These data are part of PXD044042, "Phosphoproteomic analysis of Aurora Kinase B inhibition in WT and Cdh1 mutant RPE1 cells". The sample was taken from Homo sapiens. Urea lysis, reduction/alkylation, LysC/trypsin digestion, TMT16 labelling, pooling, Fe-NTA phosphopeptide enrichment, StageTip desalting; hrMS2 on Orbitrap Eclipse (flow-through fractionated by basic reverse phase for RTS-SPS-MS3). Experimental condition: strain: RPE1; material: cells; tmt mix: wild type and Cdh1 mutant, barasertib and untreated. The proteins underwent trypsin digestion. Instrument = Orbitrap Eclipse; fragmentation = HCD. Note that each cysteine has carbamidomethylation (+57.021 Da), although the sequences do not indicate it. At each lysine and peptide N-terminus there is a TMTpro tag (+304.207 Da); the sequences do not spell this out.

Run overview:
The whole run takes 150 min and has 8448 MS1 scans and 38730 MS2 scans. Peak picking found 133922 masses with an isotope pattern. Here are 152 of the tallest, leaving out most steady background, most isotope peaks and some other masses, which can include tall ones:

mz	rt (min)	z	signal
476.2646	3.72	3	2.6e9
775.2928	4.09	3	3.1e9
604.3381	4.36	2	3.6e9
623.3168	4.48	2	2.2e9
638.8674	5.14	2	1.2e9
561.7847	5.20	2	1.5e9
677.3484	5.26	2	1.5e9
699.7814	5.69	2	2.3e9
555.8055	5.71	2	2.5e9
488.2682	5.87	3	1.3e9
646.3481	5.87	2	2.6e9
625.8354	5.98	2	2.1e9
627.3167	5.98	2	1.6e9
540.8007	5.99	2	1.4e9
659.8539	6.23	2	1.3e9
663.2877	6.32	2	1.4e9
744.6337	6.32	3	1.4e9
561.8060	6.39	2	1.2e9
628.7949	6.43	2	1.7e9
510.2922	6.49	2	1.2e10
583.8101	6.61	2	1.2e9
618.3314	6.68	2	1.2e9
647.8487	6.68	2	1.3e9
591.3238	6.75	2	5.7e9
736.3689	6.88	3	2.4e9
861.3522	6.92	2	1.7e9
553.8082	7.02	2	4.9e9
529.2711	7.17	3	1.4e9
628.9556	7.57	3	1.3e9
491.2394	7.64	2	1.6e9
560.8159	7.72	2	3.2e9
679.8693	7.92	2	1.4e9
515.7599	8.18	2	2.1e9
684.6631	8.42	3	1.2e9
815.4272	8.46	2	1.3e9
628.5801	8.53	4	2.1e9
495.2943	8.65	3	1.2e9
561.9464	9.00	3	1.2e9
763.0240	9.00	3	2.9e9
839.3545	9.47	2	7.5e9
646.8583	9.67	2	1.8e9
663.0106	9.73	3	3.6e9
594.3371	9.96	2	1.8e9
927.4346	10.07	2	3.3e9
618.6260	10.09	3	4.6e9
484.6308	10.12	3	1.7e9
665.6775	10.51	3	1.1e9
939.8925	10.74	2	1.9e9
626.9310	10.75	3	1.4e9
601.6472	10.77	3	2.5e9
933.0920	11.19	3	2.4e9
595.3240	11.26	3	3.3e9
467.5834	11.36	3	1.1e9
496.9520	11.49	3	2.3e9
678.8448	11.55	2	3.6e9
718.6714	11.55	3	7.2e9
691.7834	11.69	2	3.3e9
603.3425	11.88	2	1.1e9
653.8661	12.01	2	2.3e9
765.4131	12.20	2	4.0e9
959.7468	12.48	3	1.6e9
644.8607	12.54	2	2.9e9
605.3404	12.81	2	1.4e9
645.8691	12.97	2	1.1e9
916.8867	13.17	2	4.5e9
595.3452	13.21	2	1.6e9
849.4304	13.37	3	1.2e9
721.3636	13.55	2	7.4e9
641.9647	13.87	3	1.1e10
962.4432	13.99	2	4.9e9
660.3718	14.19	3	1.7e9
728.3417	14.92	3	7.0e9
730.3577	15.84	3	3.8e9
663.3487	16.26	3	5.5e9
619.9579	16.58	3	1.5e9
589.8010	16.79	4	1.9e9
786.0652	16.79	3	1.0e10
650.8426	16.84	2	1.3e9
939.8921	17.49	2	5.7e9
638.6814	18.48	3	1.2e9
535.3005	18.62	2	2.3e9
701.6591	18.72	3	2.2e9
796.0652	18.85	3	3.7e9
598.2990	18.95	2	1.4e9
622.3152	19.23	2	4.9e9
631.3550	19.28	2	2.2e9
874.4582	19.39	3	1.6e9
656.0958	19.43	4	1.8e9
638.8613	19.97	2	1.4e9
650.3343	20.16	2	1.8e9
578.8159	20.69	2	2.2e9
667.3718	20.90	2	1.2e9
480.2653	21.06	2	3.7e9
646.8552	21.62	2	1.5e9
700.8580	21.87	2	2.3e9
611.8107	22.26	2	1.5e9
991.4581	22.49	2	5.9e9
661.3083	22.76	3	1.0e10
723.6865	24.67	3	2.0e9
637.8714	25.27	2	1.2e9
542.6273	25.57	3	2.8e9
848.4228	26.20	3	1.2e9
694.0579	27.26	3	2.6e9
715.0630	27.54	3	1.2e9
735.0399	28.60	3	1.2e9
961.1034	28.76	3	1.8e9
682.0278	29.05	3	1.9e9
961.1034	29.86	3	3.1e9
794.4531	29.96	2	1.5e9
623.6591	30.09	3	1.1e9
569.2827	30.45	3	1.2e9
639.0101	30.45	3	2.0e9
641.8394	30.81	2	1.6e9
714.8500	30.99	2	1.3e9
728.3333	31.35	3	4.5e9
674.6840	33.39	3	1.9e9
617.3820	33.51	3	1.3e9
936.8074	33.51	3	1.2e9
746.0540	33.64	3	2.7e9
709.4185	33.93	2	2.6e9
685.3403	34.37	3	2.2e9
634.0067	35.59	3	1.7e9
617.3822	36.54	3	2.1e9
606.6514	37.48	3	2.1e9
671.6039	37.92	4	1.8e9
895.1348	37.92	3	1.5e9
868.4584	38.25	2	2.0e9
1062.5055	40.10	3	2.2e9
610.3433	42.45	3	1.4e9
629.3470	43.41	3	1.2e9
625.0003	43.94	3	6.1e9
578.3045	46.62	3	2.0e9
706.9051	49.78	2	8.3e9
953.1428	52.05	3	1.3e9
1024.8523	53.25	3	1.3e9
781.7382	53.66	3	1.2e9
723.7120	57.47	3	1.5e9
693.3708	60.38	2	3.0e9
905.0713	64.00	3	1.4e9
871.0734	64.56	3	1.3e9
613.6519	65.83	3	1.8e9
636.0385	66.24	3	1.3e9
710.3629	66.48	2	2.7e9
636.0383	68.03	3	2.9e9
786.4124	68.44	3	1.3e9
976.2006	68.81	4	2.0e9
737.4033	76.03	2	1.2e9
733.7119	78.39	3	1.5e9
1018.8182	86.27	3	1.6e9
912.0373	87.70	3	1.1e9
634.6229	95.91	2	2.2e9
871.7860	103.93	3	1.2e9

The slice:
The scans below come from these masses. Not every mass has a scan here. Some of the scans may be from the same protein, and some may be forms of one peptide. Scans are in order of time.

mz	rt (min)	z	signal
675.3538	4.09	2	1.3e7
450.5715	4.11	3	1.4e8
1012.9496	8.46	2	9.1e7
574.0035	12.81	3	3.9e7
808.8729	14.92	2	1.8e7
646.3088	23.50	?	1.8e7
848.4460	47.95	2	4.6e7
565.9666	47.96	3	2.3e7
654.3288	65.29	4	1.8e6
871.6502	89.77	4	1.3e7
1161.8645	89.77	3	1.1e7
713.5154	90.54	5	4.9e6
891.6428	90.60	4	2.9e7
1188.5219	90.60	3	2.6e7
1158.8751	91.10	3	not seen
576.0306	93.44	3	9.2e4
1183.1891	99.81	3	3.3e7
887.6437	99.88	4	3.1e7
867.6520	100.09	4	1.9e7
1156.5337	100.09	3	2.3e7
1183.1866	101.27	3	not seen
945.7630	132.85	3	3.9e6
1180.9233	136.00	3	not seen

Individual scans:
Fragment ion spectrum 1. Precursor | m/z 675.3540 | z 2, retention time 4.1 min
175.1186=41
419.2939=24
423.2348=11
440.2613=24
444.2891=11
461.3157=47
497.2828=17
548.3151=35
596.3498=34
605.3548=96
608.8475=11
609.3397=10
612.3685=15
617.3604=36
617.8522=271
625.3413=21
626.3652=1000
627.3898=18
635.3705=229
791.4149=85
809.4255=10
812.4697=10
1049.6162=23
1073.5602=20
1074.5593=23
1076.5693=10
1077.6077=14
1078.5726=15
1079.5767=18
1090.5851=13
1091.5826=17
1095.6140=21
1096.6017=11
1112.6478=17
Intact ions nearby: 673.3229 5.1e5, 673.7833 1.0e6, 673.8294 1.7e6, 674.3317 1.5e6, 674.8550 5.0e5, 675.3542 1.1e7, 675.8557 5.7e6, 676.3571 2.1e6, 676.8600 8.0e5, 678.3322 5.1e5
Match: RPS[Phospho]QGPPAR
Est. probability: 0.99
Fragment assignments: {"y1": 175.1186, "y4-NH3": 423.2348, "y4": 440.2613, "b1": 461.3157, "y5": 497.2828, "y6": 625.3413, "p-H3PO4++": 626.3652, "b3-H3PO4": 627.3898, "y8-H3PO4": 791.4149, "b5-H3PO4": 812.4697, "b8-H3PO4": 1077.6077}

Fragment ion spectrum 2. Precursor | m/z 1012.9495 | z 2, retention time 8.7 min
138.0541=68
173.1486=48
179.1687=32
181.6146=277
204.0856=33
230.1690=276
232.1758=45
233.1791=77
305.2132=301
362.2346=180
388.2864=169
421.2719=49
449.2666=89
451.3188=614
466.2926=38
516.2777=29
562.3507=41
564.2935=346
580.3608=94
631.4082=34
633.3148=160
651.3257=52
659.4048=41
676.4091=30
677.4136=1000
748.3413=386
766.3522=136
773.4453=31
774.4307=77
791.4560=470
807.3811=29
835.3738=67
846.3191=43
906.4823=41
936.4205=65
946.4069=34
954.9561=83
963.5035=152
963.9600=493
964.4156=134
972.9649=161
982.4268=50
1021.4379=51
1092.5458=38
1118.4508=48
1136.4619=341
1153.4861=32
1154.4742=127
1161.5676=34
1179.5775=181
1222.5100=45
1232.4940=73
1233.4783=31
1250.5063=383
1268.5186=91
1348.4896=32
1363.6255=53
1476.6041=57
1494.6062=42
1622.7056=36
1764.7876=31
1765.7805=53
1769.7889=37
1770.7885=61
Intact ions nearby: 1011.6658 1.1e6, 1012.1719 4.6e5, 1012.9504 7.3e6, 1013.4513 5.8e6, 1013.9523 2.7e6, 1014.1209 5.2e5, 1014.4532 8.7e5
Match: GSDS[Phospho]DSEGDNPEK
Est. probability: 0.60
Competing matches: GSDSDS[Phospho]EGDNPEK, 0.40
The doubt is over which residue is modified.
Fragment assignments, assuming the first: {"whole tag": 305.2132, "b1": 362.2346, "a2": 421.2719, "b2": 449.2666, "y1": 451.3188, "y2-H2O": 562.3507, "b3": 564.2935, "y2": 580.3608, "b4-H3PO4": 633.3148, "y3-H2O": 659.4048, "y3": 677.4136, "b5-H3PO4": 748.3413, "y4-H2O": 773.4453, "y4-NH3": 774.4307, "y4": 791.4560, "b6-H3PO4": 835.3738, "b5": 846.3191, "y5": 906.4823, "y6": 963.5035, "p-H3PO4++": 963.9600, "b7-H3PO4": 964.4156, "b8-H3PO4": 1021.4379, "y7": 1092.5458, "b9-H3PO4": 1136.4619, "y8-H2O": 1161.5676, "y8": 1179.5775, "b10-H3PO4": 1250.5063, "b10": 1348.4896, "y10-H3PO4": 1363.6255, "b12-H3PO4": 1476.6041}

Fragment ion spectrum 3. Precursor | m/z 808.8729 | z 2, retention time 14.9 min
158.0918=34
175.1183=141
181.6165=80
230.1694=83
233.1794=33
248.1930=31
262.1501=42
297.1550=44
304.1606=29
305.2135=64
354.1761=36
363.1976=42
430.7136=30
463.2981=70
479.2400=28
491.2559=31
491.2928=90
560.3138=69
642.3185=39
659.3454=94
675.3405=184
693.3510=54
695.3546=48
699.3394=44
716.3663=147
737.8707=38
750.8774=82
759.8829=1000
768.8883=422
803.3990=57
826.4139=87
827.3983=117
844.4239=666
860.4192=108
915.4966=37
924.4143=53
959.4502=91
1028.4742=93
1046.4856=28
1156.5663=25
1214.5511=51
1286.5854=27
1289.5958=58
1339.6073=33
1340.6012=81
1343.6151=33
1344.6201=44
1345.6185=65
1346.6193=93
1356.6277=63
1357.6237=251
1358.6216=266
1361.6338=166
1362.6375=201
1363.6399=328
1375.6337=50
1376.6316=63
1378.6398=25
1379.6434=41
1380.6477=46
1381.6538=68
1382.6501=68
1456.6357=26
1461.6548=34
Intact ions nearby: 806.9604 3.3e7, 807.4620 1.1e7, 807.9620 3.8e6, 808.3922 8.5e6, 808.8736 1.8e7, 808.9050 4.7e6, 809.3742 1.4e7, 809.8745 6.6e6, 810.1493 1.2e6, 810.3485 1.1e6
Match: WS[Phospho]DQGPAQTSR
Est. probability: 0.99
Fragment assignments: {"y1-NH3": 158.0918, "y1": 175.1183, "y2": 262.1501, "internal PAQ": 297.1550, "whole tag": 305.2135, "internal QGPA": 354.1761, "y3": 363.1976, "a1": 463.2981, "y4": 491.2559, "b1": 491.2928, "b2-H3PO4": 560.3138, "y6-NH3": 642.3185, "y6": 659.3454, "b3-H3PO4": 675.3405, "y7-NH3": 699.3394, "y7": 716.3663, "p-H3PO4++": 759.8829, "b4-H3PO4": 803.3990, "y8-H2O": 826.4139, "y8-NH3": 827.3983, "y8": 844.4239, "b5-H3PO4": 860.4192, "y9": 959.4502, "y10-H3PO4": 1028.4742, "b8-H3PO4": 1156.5663}

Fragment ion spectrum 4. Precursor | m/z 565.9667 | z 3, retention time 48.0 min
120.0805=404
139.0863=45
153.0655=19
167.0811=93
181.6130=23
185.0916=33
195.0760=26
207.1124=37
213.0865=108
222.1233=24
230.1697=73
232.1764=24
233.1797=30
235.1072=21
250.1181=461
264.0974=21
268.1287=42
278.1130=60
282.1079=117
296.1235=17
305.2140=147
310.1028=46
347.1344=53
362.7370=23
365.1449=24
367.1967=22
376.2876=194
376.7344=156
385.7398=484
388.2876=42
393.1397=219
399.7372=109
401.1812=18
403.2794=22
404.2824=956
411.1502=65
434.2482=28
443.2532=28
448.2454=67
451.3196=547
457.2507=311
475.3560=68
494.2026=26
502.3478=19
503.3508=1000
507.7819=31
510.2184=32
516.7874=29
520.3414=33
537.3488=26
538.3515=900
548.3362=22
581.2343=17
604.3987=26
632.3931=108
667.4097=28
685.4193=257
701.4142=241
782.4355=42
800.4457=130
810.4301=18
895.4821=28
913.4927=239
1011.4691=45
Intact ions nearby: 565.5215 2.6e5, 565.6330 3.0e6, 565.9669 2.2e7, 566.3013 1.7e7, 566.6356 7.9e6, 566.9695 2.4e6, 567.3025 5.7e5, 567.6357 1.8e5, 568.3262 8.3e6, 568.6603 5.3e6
Match: VVES[Phospho]PDFSK
Est. probability: 0.99
Fragment assignments: {"imm. F": 120.0805, "internal PD-CO": 185.0916, "internal FS-CO": 207.1124, "internal PD": 213.0865, "internal FS": 235.1072, "whole tag": 305.2140, "a1": 376.2876, "b1": 404.2824, "y1": 451.3196, "a2": 475.3560, "b2": 503.3508, "y2-H2O": 520.3414, "y2": 538.3515, "a3": 604.3987, "b3": 632.3931, "y3-H2O": 667.4097, "y3": 685.4193, "b4-H3PO4": 701.4142, "y4-H2O": 782.4355, "y4": 800.4457, "b6-H3PO4": 913.4927, "b6": 1011.4691}

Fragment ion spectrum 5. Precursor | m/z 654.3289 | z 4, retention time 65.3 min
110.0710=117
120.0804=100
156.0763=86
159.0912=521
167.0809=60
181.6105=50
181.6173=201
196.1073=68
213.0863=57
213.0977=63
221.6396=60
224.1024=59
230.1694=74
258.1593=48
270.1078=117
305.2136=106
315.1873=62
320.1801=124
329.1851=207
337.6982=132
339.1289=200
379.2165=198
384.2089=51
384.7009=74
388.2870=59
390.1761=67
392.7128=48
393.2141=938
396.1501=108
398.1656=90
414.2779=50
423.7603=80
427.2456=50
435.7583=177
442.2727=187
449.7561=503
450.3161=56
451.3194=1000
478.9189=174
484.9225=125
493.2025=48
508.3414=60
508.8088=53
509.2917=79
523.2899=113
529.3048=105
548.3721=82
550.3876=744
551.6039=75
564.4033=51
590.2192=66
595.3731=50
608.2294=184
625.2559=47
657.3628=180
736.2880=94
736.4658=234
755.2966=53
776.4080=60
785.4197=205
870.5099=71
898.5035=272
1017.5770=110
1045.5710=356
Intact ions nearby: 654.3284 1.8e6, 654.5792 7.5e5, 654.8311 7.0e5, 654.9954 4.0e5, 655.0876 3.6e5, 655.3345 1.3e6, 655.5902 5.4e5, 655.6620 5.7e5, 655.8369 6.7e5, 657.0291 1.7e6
Match: HSQQLFPDGS[Phospho]PGDQWVK
Est. probability: 0.99
Fragment assignments: {"imm. H": 110.0710, "imm. F": 120.0804, "imm. W": 159.0912, "internal PD": 213.0863, "b1++": 221.6396, "internal PDG": 270.1078, "whole tag": 305.2136, "b3-H2O++": 320.1801, "b3++": 329.1851, "b4-H2O++": 384.2089, "b4-NH3++": 384.7009, "b4++": 393.2141, "internal PGDQ": 398.1656, "a1": 414.2779, "b1": 442.2727, "b5++": 449.7561, "y1": 451.3194, "b6++": 523.2899, "b2": 529.3048, "y2": 550.3876, "b3": 657.3628, "y3": 736.4658, "b4": 785.4197, "a5": 870.5099, "b5": 898.5035, "a6": 1017.5770, "b6": 1045.5710}

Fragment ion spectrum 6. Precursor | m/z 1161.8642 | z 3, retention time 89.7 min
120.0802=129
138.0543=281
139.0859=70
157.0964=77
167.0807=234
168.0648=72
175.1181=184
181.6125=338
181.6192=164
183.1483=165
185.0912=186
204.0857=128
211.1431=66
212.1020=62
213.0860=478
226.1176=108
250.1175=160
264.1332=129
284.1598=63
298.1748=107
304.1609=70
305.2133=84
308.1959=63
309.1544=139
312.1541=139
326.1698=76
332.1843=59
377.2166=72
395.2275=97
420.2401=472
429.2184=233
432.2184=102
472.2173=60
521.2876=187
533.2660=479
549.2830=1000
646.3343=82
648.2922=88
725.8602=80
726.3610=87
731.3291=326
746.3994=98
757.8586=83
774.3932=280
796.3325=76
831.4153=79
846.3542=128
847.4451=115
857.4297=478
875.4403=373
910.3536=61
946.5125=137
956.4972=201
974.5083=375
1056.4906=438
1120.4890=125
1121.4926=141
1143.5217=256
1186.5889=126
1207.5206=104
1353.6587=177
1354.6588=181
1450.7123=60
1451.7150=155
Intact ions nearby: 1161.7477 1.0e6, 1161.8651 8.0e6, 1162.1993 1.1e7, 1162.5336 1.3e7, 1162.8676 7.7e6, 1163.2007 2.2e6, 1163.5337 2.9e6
Match: DEPQTVPDVPSFGES[Phospho]PPLSPIDM[Oxidation]DTQER
Est. probability: 0.55
Competing matches: DEPQTVPDVPS[Phospho]FGESPPLSPIDM[Oxidation]DTQER, 0.40
The doubt is over which residue is modified.
Fragment assignments, assuming the first: {"imm. F": 120.0802, "internal PS-CO": 157.0964, "internal PS-H2O": 167.0807, "y1": 175.1181, "internal PL-CO": 183.1483, "internal PS": 185.0912, "internal PL": 211.1431, "internal PD": 213.0860, "internal PQ": 226.1176, "internal VPS": 284.1598, "internal TVP": 298.1748, "y2": 304.1609, "whole tag": 305.2133, "internal PPL": 308.1959, "internal VPD": 312.1541, "internal PID": 326.1698, "internal PPLS": 395.2275, "b1": 420.2401, "y3": 432.2184, "a2": 521.2876, "y4": 533.2660, "b2": 549.2830, "b3": 646.3343, "y5": 648.2922, "y13-CH4SO++": 725.8602, "y13-CH4SO++ isotope": 726.3610, "y6-CH4SO": 731.3291, "a4": 746.3994, "y13++": 757.8586, "b4": 774.3932, "y7-CH4SO": 846.3542, "a5": 847.4451, "b5-H2O": 857.4297, "b5": 875.4403, "y7": 910.3536, "a6": 946.5125, "b6-H2O": 956.4972, "b6": 974.5083, "y9-CH4SO": 1056.4906, "y9": 1120.4890, "y9 isotope": 1121.4926, "y10-CH4SO": 1143.5217, "b8": 1186.5889, "y10": 1207.5206, "y12-CH4SO": 1353.6587, "y12-CH4SO isotope": 1354.6588, "y13-CH4SO": 1450.7123}

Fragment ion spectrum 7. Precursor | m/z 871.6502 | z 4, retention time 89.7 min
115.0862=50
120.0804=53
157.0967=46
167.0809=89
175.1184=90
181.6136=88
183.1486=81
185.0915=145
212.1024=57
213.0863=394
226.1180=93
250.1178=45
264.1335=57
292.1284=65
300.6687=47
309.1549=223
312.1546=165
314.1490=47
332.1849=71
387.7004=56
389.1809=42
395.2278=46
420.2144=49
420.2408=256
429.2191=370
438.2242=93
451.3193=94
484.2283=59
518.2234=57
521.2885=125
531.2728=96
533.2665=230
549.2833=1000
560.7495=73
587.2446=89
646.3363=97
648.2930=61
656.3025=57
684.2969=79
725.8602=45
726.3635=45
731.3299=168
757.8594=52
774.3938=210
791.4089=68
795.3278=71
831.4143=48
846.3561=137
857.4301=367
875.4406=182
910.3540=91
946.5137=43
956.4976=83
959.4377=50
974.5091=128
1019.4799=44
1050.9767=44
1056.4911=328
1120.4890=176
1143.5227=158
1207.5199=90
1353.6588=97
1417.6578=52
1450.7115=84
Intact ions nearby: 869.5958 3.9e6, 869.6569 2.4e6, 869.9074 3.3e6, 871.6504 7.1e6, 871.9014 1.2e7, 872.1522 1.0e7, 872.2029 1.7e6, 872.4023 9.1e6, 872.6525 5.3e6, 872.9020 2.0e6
Match: DEPQTVPDVPSFGES[Phospho]PPLSPIDM[Oxidation]DTQER
Est. probability: 0.65
Competing matches: DEPQTVPDVPS[Phospho]FGESPPLSPIDM[Oxidation]DTQER, 0.30
The doubt is over which residue is modified.
Fragment assignments, assuming the first: {"imm. F": 120.0804, "internal PS-CO": 157.0967, "internal PS-H2O": 167.0809, "y1": 175.1184, "internal PS": 185.0915, "internal PD": 213.0863, "internal PQ": 226.1180, "internal SFG": 292.1284, "internal VPD": 312.1546, "internal PSFG": 389.1809, "internal PPLS": 395.2278, "b1": 420.2408, "internal PSFGE": 518.2234, "a2": 521.2885, "b2-H2O": 531.2728, "y4": 533.2665, "b2": 549.2833, "y9++": 560.7495, "b3": 646.3363, "y5": 648.2930, "y13-CH4SO++": 725.8602, "y13-CH4SO++ isotope": 726.3635, "y6-CH4SO": 731.3299, "y13++": 757.8594, "b4": 774.3938, "y6": 795.3278, "y7-CH4SO": 846.3561, "b5-H2O": 857.4301, "b5": 875.4406, "y7": 910.3540, "a6": 946.5137, "b6-H2O": 956.4976, "y8-CH4SO": 959.4377, "b6": 974.5091, "y19-H3PO4++": 1050.9767, "y9-CH4SO": 1056.4911, "y9": 1120.4890, "y10-CH4SO": 1143.5227, "y10": 1207.5199, "y12-CH4SO": 1353.6588, "y12": 1417.6578, "y13-CH4SO": 1450.7115}

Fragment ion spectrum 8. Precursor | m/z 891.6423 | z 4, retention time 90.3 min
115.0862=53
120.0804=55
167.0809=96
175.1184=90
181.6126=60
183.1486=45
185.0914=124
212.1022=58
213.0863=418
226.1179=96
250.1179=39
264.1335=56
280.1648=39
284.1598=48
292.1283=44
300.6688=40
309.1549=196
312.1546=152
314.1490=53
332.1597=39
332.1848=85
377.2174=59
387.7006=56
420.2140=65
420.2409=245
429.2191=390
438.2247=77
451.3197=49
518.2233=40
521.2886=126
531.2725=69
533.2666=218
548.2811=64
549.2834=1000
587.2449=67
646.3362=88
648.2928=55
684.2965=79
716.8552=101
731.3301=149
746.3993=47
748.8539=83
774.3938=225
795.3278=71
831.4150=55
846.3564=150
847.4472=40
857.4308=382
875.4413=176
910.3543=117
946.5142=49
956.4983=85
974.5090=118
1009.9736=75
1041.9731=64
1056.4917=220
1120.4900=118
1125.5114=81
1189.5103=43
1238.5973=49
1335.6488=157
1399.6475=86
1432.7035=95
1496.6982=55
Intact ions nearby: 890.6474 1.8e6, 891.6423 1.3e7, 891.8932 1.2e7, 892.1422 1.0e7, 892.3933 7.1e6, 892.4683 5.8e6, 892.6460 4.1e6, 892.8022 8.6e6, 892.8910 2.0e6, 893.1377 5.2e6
Match: DEPQTVPDVPSFGES[Phospho]PPLS[Phospho]PIDM[Oxidation]DTQER
Est. probability: 0.85
Competing matches: DEPQTVPDVPS[Phospho]FGESPPLS[Phospho]PIDM[Oxidation]DTQER, 0.15
The doubt is over which residue is modified.
Fragment assignments, assuming the first: {"imm. F": 120.0804, "internal PS-H2O": 167.0809, "y1": 175.1184, "internal PS": 185.0914, "internal PD": 213.0863, "internal PQ": 226.1179, "internal VPS": 284.1598, "internal SFG": 292.1283, "internal VPD": 312.1546, "internal PSF-H2O": 314.1490, "internal PSF": 332.1597, "b1": 420.2409, "internal PSFGE": 518.2233, "a2": 521.2886, "b2-H2O": 531.2725, "y4": 533.2666, "b2": 549.2834, "b3": 646.3362, "y5": 648.2928, "y6-CH4SO": 731.3301, "a4": 746.3993, "y13-H3PO4++": 748.8539, "b4": 774.3938, "y6": 795.3278, "y7-CH4SO": 846.3564, "a5": 847.4472, "b5-H2O": 857.4308, "b5": 875.4413, "y7": 910.3543, "a6": 946.5142, "b6-H2O": 956.4983, "b6": 974.5090, "y9-CH4SO": 1056.4917, "y9": 1120.4900, "y12-H3PO4": 1399.6475, "y13-H3PO4": 1496.6982}

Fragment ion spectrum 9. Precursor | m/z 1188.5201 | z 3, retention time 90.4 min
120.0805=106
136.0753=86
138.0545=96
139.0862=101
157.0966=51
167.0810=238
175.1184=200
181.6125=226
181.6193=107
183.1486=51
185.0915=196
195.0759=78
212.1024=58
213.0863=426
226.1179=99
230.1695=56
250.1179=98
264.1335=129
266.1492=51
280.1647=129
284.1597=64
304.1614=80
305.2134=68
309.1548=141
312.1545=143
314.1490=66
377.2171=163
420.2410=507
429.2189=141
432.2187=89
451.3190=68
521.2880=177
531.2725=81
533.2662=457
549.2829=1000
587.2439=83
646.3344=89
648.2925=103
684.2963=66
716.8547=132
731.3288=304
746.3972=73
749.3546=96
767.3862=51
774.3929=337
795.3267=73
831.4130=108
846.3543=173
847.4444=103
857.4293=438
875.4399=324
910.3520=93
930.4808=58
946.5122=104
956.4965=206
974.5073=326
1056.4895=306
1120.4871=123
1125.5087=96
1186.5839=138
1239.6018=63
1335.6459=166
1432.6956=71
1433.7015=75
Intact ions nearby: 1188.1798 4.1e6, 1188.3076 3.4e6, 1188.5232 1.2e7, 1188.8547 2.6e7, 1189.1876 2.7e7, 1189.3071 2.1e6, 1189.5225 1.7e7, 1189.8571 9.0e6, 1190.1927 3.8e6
Same neutral mass as scan 8, in a different charge state and at about the same time. Shared peaks include that scan's b5, b6, y1, y4, y5, y6, y7 and y9.
Match: DEPQTVPDVPSFGES[Phospho]PPLS[Phospho]PIDM[Oxidation]DTQER
Est. probability: 0.60
Competing matches: DEPQTVPDVPS[Phospho]FGESPPLS[Phospho]PIDM[Oxidation]DTQER, 0.20; DEPQTVPDVPS[Phospho]FGES[Phospho]PPLSPIDM[Oxidation]DTQER, 0.15
The doubt is over which residue is modified.
Fragment assignments, assuming the first: {"imm. F": 120.0805, "internal PS-CO": 157.0966, "internal PS-H2O": 167.0810, "y1": 175.1184, "internal PS": 185.0915, "internal PD": 213.0863, "internal PQ": 226.1179, "internal VPS-H2O": 266.1492, "internal VPS": 284.1597, "y2": 304.1614, "whole tag": 305.2134, "internal VPD": 312.1545, "b1": 420.2410, "y3": 432.2187, "a2": 521.2880, "b2-H2O": 531.2725, "y4": 533.2662, "b2": 549.2829, "b3": 646.3344, "y5": 648.2925, "y6-CH4SO": 731.3288, "a4": 746.3972, "b4": 774.3929, "y6": 795.3267, "y7-CH4SO": 846.3543, "a5": 847.4444, "b5-H2O": 857.4293, "b5": 875.4399, "y7": 910.3520, "a6": 946.5122, "b6-H2O": 956.4965, "b6": 974.5073, "y9-CH4SO": 1056.4895, "y9": 1120.4871, "b8": 1186.5839}

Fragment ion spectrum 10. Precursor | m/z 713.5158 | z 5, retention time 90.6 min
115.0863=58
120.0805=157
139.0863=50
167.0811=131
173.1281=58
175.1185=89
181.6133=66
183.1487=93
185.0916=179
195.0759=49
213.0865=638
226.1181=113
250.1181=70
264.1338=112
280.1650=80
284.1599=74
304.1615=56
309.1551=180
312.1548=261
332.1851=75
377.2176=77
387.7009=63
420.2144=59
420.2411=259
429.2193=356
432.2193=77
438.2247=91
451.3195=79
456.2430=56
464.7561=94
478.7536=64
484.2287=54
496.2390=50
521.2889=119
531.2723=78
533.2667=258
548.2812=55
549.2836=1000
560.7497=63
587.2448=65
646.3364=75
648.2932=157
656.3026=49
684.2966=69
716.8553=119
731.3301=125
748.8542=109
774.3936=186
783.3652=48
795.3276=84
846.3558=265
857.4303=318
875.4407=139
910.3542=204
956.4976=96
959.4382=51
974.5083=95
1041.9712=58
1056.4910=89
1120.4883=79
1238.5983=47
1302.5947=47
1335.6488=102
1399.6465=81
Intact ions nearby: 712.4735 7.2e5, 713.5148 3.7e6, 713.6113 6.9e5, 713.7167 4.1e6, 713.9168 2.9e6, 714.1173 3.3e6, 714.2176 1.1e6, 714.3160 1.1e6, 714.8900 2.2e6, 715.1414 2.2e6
The same neutral mass as scan 8, at another charge and at about the same time. Shared peaks include scan 8's b5, b6, y1, y4, y5, y6, y7 and y9.
Match: DEPQTVPDVPSFGES[Phospho]PPLS[Phospho]PIDM[Oxidation]DTQER
Est. probability: 0.85
Competing matches: DEPQTVPDVPS[Phospho]FGESPPLS[Phospho]PIDM[Oxidation]DTQER, 0.15
The doubt is over which residue is modified.
Fragment assignments, assuming the first: {"imm. F": 120.0805, "internal PS-H2O": 167.0811, "y1": 175.1185, "internal PS": 185.0916, "internal PD": 213.0865, "internal PQ": 226.1181, "internal VPS": 284.1599, "y2": 304.1615, "internal VPD": 312.1548, "b1": 420.2411, "y3": 432.2193, "internal PDVPS": 496.2390, "a2": 521.2889, "b2-H2O": 531.2723, "y4": 533.2667, "b2": 549.2836, "y9++": 560.7497, "b3": 646.3364, "y5": 648.2932, "y6-CH4SO": 731.3301, "y13-H3PO4++": 748.8542, "b4": 774.3936, "y6": 795.3276, "y7-CH4SO": 846.3558, "b5-H2O": 857.4303, "b5": 875.4407, "y7": 910.3542, "b6-H2O": 956.4976, "y8-CH4SO": 959.4382, "b6": 974.5083, "y9-CH4SO": 1056.4910, "y9": 1120.4883, "y11-H3PO4": 1302.5947, "y12-H3PO4": 1399.6465}

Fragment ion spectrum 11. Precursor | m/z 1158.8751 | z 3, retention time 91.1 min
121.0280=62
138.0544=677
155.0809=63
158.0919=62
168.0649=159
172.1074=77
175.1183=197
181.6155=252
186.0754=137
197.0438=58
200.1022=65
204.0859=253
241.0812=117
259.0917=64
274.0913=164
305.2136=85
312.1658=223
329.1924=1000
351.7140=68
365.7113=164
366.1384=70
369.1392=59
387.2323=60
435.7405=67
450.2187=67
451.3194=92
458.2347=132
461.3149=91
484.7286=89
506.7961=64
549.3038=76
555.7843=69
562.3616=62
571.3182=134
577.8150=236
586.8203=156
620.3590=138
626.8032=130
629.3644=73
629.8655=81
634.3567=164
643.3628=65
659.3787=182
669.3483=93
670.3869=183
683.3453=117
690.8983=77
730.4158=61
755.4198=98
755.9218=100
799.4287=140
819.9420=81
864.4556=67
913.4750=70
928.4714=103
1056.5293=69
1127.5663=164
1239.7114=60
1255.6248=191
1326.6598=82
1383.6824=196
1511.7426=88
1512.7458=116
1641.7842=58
Match: RES[Phospho]AAS[Phospho]GLGGLLEEEGAGAGAAQEEVLEPGR
Est. probability: 0.99
Fragment assignments: {"internal PG": 155.0809, "y1-NH3": 158.0919, "internal AQ-CO": 172.1074, "y1": 175.1183, "internal AQ": 200.1022, "internal EE-H2O": 241.0812, "internal EE": 259.0917, "whole tag": 305.2136, "y3-NH3": 312.1658, "y3": 329.1924, "b4-H3PO4++": 365.7113, "b5++": 450.2187, "y4": 458.2347, "b1": 461.3149, "b6-H3PO4++": 484.7286, "a2": 562.3616, "y5": 571.3182, "b10-H3PO4++": 626.8032, "b3-H3PO4": 659.3787, "y6": 670.3869, "b11-H3PO4++": 683.3453, "b4-H3PO4": 730.4158, "y7": 799.4287, "y8": 928.4714, "y9": 1056.5293, "y10": 1127.5663, "y12": 1255.6248, "y13": 1326.6598, "y14": 1383.6824, "y16": 1511.7426, "y16 isotope": 1512.7458}

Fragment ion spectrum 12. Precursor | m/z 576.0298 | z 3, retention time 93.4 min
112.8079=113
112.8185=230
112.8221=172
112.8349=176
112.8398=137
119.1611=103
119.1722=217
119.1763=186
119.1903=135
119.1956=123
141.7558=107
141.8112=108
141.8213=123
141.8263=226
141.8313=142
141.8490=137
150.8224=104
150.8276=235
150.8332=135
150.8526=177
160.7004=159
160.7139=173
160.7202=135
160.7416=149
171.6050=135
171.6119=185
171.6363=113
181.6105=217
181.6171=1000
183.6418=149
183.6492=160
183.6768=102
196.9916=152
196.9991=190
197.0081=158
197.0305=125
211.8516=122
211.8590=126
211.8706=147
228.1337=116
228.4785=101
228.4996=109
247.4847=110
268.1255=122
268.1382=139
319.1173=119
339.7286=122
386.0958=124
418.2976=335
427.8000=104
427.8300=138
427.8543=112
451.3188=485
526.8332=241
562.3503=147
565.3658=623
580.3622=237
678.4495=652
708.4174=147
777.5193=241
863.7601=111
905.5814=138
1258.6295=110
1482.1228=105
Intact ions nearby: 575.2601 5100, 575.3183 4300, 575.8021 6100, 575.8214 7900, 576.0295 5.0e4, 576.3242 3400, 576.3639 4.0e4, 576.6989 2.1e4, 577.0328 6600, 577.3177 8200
Match: LFLVQLQEK
Est. probability: 0.99
Fragment assignments: {"b1": 418.2976, "y1": 451.3188, "y2-H2O": 562.3503, "b2": 565.3658, "y2": 580.3622, "b3": 678.4495, "y3": 708.4174, "b4": 777.5193, "b5": 905.5814}

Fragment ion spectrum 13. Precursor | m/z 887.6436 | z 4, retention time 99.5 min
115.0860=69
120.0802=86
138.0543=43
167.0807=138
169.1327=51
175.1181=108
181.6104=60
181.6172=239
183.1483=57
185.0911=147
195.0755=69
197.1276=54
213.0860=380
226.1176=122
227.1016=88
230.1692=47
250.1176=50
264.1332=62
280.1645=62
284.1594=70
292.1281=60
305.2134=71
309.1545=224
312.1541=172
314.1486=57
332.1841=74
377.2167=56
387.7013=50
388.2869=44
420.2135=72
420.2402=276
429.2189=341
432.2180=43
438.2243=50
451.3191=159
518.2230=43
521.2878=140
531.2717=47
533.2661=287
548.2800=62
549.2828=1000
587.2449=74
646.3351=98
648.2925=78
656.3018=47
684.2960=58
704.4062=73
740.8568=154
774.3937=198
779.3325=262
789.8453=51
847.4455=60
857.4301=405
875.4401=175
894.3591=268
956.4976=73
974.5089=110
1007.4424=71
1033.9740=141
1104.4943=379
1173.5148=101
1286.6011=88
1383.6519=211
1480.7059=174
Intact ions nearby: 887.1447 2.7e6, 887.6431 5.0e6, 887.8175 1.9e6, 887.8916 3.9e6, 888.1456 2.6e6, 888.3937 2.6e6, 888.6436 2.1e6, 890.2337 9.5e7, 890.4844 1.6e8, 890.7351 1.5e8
Against scan 8, the neutral mass is about 15.99 Da lighter. Recurring here: scan 8's b2, b3, b4, b5, b6, y1, y4 and y5. Shifted by that mass: that scan's y6 to 779.3325, y7 to 894.3591, y9 to 1104.4943.
Match: DEPQTVPDVPSFGES[Phospho]PPLS[Phospho]PIDMDTQER
Est. probability: 0.75
Competing matches: DEPQTVPDVPS[Phospho]FGESPPLS[Phospho]PIDMDTQER, 0.25
The doubt is over which residue is modified.
Fragment assignments, assuming the first: {"imm. F": 120.0802, "internal PS-H2O": 167.0807, "internal VP-CO": 169.1327, "y1": 175.1181, "internal PS": 185.0911, "internal VP": 197.1276, "internal PD": 213.0860, "internal PQ": 226.1176, "internal EP": 227.1016, "internal VPS": 284.1594, "internal SFG": 292.1281, "whole tag": 305.2134, "internal VPD": 312.1541, "b1": 420.2402, "y3": 432.2180, "internal PSFGE": 518.2230, "a2": 521.2878, "b2-H2O": 531.2717, "y4": 533.2661, "b2": 549.2828, "b3": 646.3351, "y5": 648.2925, "y13-H3PO4++": 740.8568, "b4": 774.3937, "y6": 779.3325, "y13++": 789.8453, "a5": 847.4455, "b5-H2O": 857.4301, "b5": 875.4401, "y7": 894.3591, "b6-H2O": 956.4976, "b6": 974.5089, "y8": 1007.4424, "y9": 1104.4943, "y10-H3PO4": 1173.5148, "y11-H3PO4": 1286.6011, "y12-H3PO4": 1383.6519, "y13-H3PO4": 1480.7059}

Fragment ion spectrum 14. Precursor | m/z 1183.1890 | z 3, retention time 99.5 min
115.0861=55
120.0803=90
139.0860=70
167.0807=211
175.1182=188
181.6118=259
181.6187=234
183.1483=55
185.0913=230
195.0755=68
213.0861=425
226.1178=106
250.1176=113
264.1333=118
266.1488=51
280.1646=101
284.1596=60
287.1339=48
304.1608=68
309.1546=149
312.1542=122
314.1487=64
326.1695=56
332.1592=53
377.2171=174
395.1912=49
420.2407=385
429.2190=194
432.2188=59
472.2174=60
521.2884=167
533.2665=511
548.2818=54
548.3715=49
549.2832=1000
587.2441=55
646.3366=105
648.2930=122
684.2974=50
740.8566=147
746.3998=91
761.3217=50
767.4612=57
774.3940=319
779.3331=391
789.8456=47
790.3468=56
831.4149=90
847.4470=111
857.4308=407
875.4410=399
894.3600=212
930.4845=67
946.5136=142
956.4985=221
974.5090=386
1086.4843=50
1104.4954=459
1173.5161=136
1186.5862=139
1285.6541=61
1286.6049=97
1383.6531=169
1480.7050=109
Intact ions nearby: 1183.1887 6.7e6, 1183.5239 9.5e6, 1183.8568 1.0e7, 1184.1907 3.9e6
Against scan 8, the neutral mass is about 15.99 Da lighter. Recurring here: that scan's b2, b3, b4, b5, b6, y1, y4 and y5. Moved by the same mass: scan 8's y6 to 779.3331, y7 to 894.3600, y9 to 1104.4954.
Match: DEPQTVPDVPSFGES[Phospho]PPLS[Phospho]PIDMDTQER
Est. probability: 0.75
Competing matches: DEPQTVPDVPS[Phospho]FGESPPLS[Phospho]PIDMDTQER, 0.20
The doubt is over which residue is modified.
Fragment assignments, assuming the first: {"imm. F": 120.0803, "internal PS-H2O": 167.0807, "y1": 175.1182, "internal PS": 185.0913, "internal PD": 213.0861, "internal PQ": 226.1178, "internal VPS-H2O": 266.1488, "internal VPS": 284.1596, "y2-NH3": 287.1339, "y2": 304.1608, "internal VPD": 312.1542, "internal PSF-H2O": 314.1487, "internal PID": 326.1695, "internal PSF": 332.1592, "b1": 420.2407, "y3": 432.2188, "a2": 521.2884, "y4": 533.2665, "b2": 549.2832, "b3": 646.3366, "y5": 648.2930, "y13-H3PO4++": 740.8566, "a4": 746.3998, "y6-H2O": 761.3217, "b4": 774.3940, "y6": 779.3331, "y13++": 789.8456, "y13++ isotope": 790.3468, "a5": 847.4470, "b5-H2O": 857.4308, "b5": 875.4410, "y7": 894.3600, "a6": 946.5136, "b6-H2O": 956.4985, "b6": 974.5090, "y9-H2O": 1086.4843, "y9": 1104.4954, "y10-H3PO4": 1173.5161, "b8": 1186.5862, "b9": 1285.6541, "y11-H3PO4": 1286.6049, "y12-H3PO4": 1383.6531, "y13-H3PO4": 1480.7050}

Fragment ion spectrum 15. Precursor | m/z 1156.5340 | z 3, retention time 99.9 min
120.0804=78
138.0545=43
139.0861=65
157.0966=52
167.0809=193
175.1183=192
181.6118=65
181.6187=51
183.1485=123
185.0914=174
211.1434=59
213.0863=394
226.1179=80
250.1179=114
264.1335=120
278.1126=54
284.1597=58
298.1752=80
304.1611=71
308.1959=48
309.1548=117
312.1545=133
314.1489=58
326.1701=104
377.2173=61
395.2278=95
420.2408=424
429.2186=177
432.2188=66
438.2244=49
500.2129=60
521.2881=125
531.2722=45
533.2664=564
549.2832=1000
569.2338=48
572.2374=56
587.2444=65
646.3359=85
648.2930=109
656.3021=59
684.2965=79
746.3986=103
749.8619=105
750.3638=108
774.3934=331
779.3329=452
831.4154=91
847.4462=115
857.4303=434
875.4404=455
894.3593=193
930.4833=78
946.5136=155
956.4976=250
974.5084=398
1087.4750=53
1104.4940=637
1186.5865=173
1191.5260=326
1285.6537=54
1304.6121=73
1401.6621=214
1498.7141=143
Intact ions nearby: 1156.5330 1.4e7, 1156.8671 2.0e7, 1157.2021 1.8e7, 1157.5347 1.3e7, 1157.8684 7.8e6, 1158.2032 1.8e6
Compared with scan 8, the neutral mass is about 95.96 Da lighter. Recurring here: scan 8's b2, b3, b4, b5, b6, y1, y4 and y5.
Match: DEPQTVPDVPSFGES[Phospho]PPLSPIDMDTQER
Est. probability: 0.75
Competing matches: DEPQTVPDVPS[Phospho]FGESPPLSPIDMDTQER, 0.25
The doubt is over which residue is modified.
Fragment assignments, assuming the first: {"imm. F": 120.0804, "internal PS-CO": 157.0966, "internal PS-H2O": 167.0809, "y1": 175.1183, "internal PL-CO": 183.1485, "internal PS": 185.0914, "internal PL": 211.1434, "internal PD": 213.0863, "internal PQ": 226.1179, "internal VPS": 284.1597, "internal TVP": 298.1752, "y2": 304.1611, "internal PPL": 308.1959, "internal VPD": 312.1545, "internal PID": 326.1701, "internal PPLS": 395.2278, "b1": 420.2408, "y3": 432.2188, "a2": 521.2881, "b2-H2O": 531.2722, "y4": 533.2664, "b2": 549.2832, "internal PIDMD": 572.2374, "b3": 646.3359, "y5": 648.2930, "a4": 746.3986, "y13++": 749.8619, "y13++ isotope": 750.3638, "b4": 774.3934, "y6": 779.3329, "a5": 847.4462, "b5-H2O": 857.4303, "b5": 875.4404, "y7": 894.3593, "a6": 946.5136, "b6-H2O": 956.4976, "b6": 974.5084, "y9-NH3": 1087.4750, "y9": 1104.4940, "b8": 1186.5865, "y10": 1191.5260, "b9": 1285.6537, "y11": 1304.6121, "y12": 1401.6621, "y13": 1498.7141}

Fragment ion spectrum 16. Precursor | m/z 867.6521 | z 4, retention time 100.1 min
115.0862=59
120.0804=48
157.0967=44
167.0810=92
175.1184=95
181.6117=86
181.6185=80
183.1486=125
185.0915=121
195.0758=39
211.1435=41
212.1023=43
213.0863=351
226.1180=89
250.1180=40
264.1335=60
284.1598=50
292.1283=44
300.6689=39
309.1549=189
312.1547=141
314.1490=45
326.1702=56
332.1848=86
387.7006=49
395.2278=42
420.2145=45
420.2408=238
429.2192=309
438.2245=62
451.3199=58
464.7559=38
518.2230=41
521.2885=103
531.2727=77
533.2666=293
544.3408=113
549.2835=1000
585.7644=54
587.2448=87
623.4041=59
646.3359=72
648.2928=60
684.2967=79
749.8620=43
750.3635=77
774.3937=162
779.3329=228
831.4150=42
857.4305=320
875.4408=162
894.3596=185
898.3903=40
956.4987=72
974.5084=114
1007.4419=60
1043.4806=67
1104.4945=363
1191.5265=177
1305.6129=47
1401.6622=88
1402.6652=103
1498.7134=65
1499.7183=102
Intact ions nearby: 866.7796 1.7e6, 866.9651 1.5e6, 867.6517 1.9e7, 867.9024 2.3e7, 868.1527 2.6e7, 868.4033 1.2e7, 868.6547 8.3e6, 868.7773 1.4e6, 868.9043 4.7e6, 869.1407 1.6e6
Compared with scan 8, the neutral mass is about 95.96 Da lighter. Recurring here: that scan's b2, b3, b4, b5, b6, y1, y4 and y5.
Match: DEPQTVPDVPSFGES[Phospho]PPLSPIDMDTQER
Est. probability: 0.75
Competing matches: DEPQTVPDVPS[Phospho]FGESPPLSPIDMDTQER, 0.25
The doubt is over which residue is modified.
Fragment assignments, assuming the first: {"imm. F": 120.0804, "internal PS-CO": 157.0967, "internal PS-H2O": 167.0810, "y1": 175.1184, "internal PL-CO": 183.1486, "internal PS": 185.0915, "internal PL": 211.1435, "internal PD": 213.0863, "internal PQ": 226.1180, "internal VPS": 284.1598, "internal SFG": 292.1283, "internal VPD": 312.1547, "internal PID": 326.1702, "internal PPLS": 395.2278, "b1": 420.2408, "internal PSFGE": 518.2230, "a2": 521.2885, "b2-H2O": 531.2727, "y4": 533.2666, "b2": 549.2835, "b3": 646.3359, "y5": 648.2928, "y13++": 749.8620, "y13++ isotope": 750.3635, "b4": 774.3937, "y6": 779.3329, "b5-H2O": 857.4305, "b5": 875.4408, "y7": 894.3596, "b6-H2O": 956.4987, "b6": 974.5084, "y8": 1007.4419, "y9": 1104.4945, "y10": 1191.5265, "y12": 1401.6622, "y12 isotope": 1402.6652, "y13": 1498.7134, "y13 isotope": 1499.7183}

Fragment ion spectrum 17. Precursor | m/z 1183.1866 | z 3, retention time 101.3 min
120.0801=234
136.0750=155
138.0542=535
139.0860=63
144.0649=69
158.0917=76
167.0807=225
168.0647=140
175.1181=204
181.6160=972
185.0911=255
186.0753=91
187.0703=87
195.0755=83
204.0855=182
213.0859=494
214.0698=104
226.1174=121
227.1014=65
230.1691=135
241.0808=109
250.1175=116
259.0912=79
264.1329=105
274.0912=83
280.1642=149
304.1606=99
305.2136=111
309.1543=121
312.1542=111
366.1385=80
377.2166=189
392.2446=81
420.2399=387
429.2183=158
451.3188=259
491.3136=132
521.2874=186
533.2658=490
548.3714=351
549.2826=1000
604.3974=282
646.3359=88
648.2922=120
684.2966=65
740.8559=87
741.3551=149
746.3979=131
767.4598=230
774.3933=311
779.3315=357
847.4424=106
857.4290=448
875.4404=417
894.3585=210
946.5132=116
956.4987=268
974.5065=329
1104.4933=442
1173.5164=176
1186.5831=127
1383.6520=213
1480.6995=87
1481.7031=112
Against scan 8, the neutral mass is about 16.00 Da lighter. Shared peaks include scan 8's b2, b3, b4, b5, b6, y1, y4 and y5. Moved by the same mass: that scan's y6 to 779.3315, y7 to 894.3585, y9 to 1104.4933.
Match: DEPQTVPDVPSFGES[Phospho]PPLS[Phospho]PIDMDTQER
Est. probability: 0.80
Competing matches: DEPQTVPDVPS[Phospho]FGESPPLS[Phospho]PIDMDTQER, 0.15
The doubt is over which residue is modified.
Fragment assignments, assuming the first: {"imm. F": 120.0801, "y1-NH3": 158.0917, "internal PS-H2O": 167.0807, "y1": 175.1181, "internal PS": 185.0911, "internal GE": 187.0703, "internal PD": 213.0859, "internal PQ": 226.1174, "internal EP": 227.1014, "y2": 304.1606, "whole tag": 305.2136, "internal VPD": 312.1542, "a1": 392.2446, "b1": 420.2399, "a2": 521.2874, "y4": 533.2658, "b2": 549.2826, "b3": 646.3359, "y5": 648.2922, "y13-H3PO4++": 740.8559, "y13-H3PO4++ isotope": 741.3551, "a4": 746.3979, "b4": 774.3933, "y6": 779.3315, "a5": 847.4424, "b5-H2O": 857.4290, "b5": 875.4404, "y7": 894.3585, "a6": 946.5132, "b6-H2O": 956.4987, "b6": 974.5065, "y9": 1104.4933, "y10-H3PO4": 1173.5164, "b8": 1186.5831, "y12-H3PO4": 1383.6520, "y13-H3PO4": 1480.6995, "y13-H3PO4 isotope": 1481.7031}

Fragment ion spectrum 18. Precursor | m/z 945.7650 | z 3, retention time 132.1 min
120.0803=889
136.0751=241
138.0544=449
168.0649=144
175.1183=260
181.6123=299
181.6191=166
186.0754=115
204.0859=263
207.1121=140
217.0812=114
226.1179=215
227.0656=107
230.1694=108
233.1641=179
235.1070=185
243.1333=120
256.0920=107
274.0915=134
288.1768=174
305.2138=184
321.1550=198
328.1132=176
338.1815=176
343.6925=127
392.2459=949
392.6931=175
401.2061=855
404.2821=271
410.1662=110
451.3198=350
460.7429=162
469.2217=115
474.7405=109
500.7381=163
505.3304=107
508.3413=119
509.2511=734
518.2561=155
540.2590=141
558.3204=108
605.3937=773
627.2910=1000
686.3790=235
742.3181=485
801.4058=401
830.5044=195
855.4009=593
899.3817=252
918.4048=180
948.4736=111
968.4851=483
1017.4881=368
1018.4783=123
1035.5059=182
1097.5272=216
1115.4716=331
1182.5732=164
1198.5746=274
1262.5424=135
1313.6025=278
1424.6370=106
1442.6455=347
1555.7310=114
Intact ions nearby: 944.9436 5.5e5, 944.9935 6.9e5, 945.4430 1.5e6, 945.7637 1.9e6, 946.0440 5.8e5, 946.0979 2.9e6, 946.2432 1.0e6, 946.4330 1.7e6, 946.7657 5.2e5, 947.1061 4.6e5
Match: SPS[Phospho]QDFSFIEDTEILDSAMYR
Est. probability: 0.95
Fragment assignments: {"imm. F": 120.0803, "imm. Y": 136.0751, "y1": 175.1183, "internal FS-CO": 207.1121, "internal DT": 217.0812, "internal FS": 235.1070, "internal IE": 243.1333, "whole tag": 305.2138, "y2-NH3": 321.1550, "y2": 338.1815, "b1": 392.2459, "y3": 469.2217, "y4": 540.2590, "b3-H3PO4": 558.3204, "y5": 627.2910, "b4-H3PO4": 686.3790, "y6": 742.3181, "b5-H3PO4": 801.4058, "y7": 855.4009, "b5": 899.3817, "b6-H3PO4": 948.4736, "y8": 968.4851, "b7-H3PO4": 1035.5059, "y9": 1097.5272, "b7-H2O": 1115.4716, "b8-H3PO4": 1182.5732, "y10": 1198.5746, "b8-H2O": 1262.5424, "y11": 1313.6025, "y12-H2O": 1424.6370, "y12": 1442.6455, "y13": 1555.7310}

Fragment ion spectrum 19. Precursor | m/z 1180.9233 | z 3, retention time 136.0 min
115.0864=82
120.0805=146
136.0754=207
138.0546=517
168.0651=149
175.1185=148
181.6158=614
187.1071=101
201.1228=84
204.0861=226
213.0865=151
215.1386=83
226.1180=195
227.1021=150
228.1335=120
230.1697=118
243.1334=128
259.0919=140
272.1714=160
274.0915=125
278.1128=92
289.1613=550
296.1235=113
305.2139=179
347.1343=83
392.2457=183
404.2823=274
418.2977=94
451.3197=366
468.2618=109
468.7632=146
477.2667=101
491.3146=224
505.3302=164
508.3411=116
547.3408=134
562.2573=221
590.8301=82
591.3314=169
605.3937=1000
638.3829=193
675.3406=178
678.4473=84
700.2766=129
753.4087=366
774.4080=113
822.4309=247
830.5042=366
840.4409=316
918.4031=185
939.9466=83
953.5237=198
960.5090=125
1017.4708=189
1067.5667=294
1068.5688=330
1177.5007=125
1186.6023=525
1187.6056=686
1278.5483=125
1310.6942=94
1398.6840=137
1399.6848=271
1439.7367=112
Match: SVFDSLNLEEIYNSVQPDPESVVLGTDGGR
Est. probability: 0.99
Fragment assignments: {"imm. F": 120.0805, "imm. Y": 136.0754, "y1": 175.1185, "y3": 289.1613, "whole tag": 305.2139, "b1": 392.2457, "b2": 491.3146, "y6": 562.2573, "b3": 638.3829, "y7": 675.3406, "b4": 753.4087, "y8": 774.4080, "b5-H2O": 822.4309, "b5": 840.4409, "b6": 953.5237, "y10": 960.5090, "b7": 1067.5667, "b7 isotope": 1068.5688, "y12": 1186.6023, "y12 isotope": 1187.6056, "y14": 1398.6840}

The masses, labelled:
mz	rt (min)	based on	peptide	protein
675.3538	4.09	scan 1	RPS[Phospho]QGPPAR	TNKS1BP1
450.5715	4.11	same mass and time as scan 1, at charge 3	RPS[Phospho]QGPPAR	TNKS1BP1
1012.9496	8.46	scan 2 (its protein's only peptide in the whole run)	GSDS[Phospho]DSEGDNPEK (site uncertain)	VPS4A (rests on one peptide)
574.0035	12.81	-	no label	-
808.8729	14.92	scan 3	WS[Phospho]DQGPAQTSR	TNKS1BP1
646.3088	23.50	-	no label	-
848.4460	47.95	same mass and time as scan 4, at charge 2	VVES[Phospho]PDFSK	SEC23IP
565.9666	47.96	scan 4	VVES[Phospho]PDFSK	SEC23IP
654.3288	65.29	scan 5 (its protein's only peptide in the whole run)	HSQQLFPDGS[Phospho]PGDQWVK	DCP2 (rests on one peptide)
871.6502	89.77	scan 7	DEPQTVPDVPSFGES[Phospho]PPLSPIDM[Oxidation]DTQER (site uncertain)	JUND
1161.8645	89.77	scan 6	DEPQTVPDVPSFGES[Phospho]PPLSPIDM[Oxidation]DTQER (site uncertain)	JUND
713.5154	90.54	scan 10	DEPQTVPDVPSFGES[Phospho]PPLS[Phospho]PIDM[Oxidation]DTQER (site uncertain)	JUND
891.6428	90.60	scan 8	DEPQTVPDVPSFGES[Phospho]PPLS[Phospho]PIDM[Oxidation]DTQER (site uncertain)	JUND
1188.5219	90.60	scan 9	DEPQTVPDVPSFGES[Phospho]PPLS[Phospho]PIDM[Oxidation]DTQER (site uncertain)	JUND
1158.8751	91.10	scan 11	RES[Phospho]AAS[Phospho]GLGGLLEEEGAGAGAAQEEVLEPGR	TNKS1BP1
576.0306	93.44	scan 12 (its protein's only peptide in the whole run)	LFLVQLQEK	NUDT21 (rests on one peptide)
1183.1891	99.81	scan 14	DEPQTVPDVPSFGES[Phospho]PPLS[Phospho]PIDMDTQER (site uncertain)	JUND
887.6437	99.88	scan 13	DEPQTVPDVPSFGES[Phospho]PPLS[Phospho]PIDMDTQER (site uncertain)	JUND
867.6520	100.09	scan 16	DEPQTVPDVPSFGES[Phospho]PPLSPIDMDTQER (site uncertain)	JUND
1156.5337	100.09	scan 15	DEPQTVPDVPSFGES[Phospho]PPLSPIDMDTQER (site uncertain)	JUND
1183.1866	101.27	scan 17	DEPQTVPDVPSFGES[Phospho]PPLS[Phospho]PIDMDTQER (site uncertain)	JUND
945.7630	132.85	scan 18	SPS[Phospho]QDFSFIEDTEILDSAMYR	TNKS1BP1
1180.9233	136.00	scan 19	SVFDSLNLEEIYNSVQPDPESVVLGTDGGR	SEC23IP

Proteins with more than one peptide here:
- Scans 1, 3, 11 and 18: 4 peptides of 182 kDa tankyrase-1-binding protein (TNKS1BP1, Q9C0C2). These scans cover residues 1471-1501 and 1532-1572 of its 1729 residues.
- Scans 4 and 19: 2 peptides of SEC23-interacting protein (SEC23IP, Q9Y6Y8). These scans cover residues 289-318 and 923-931 of its 1000 residues.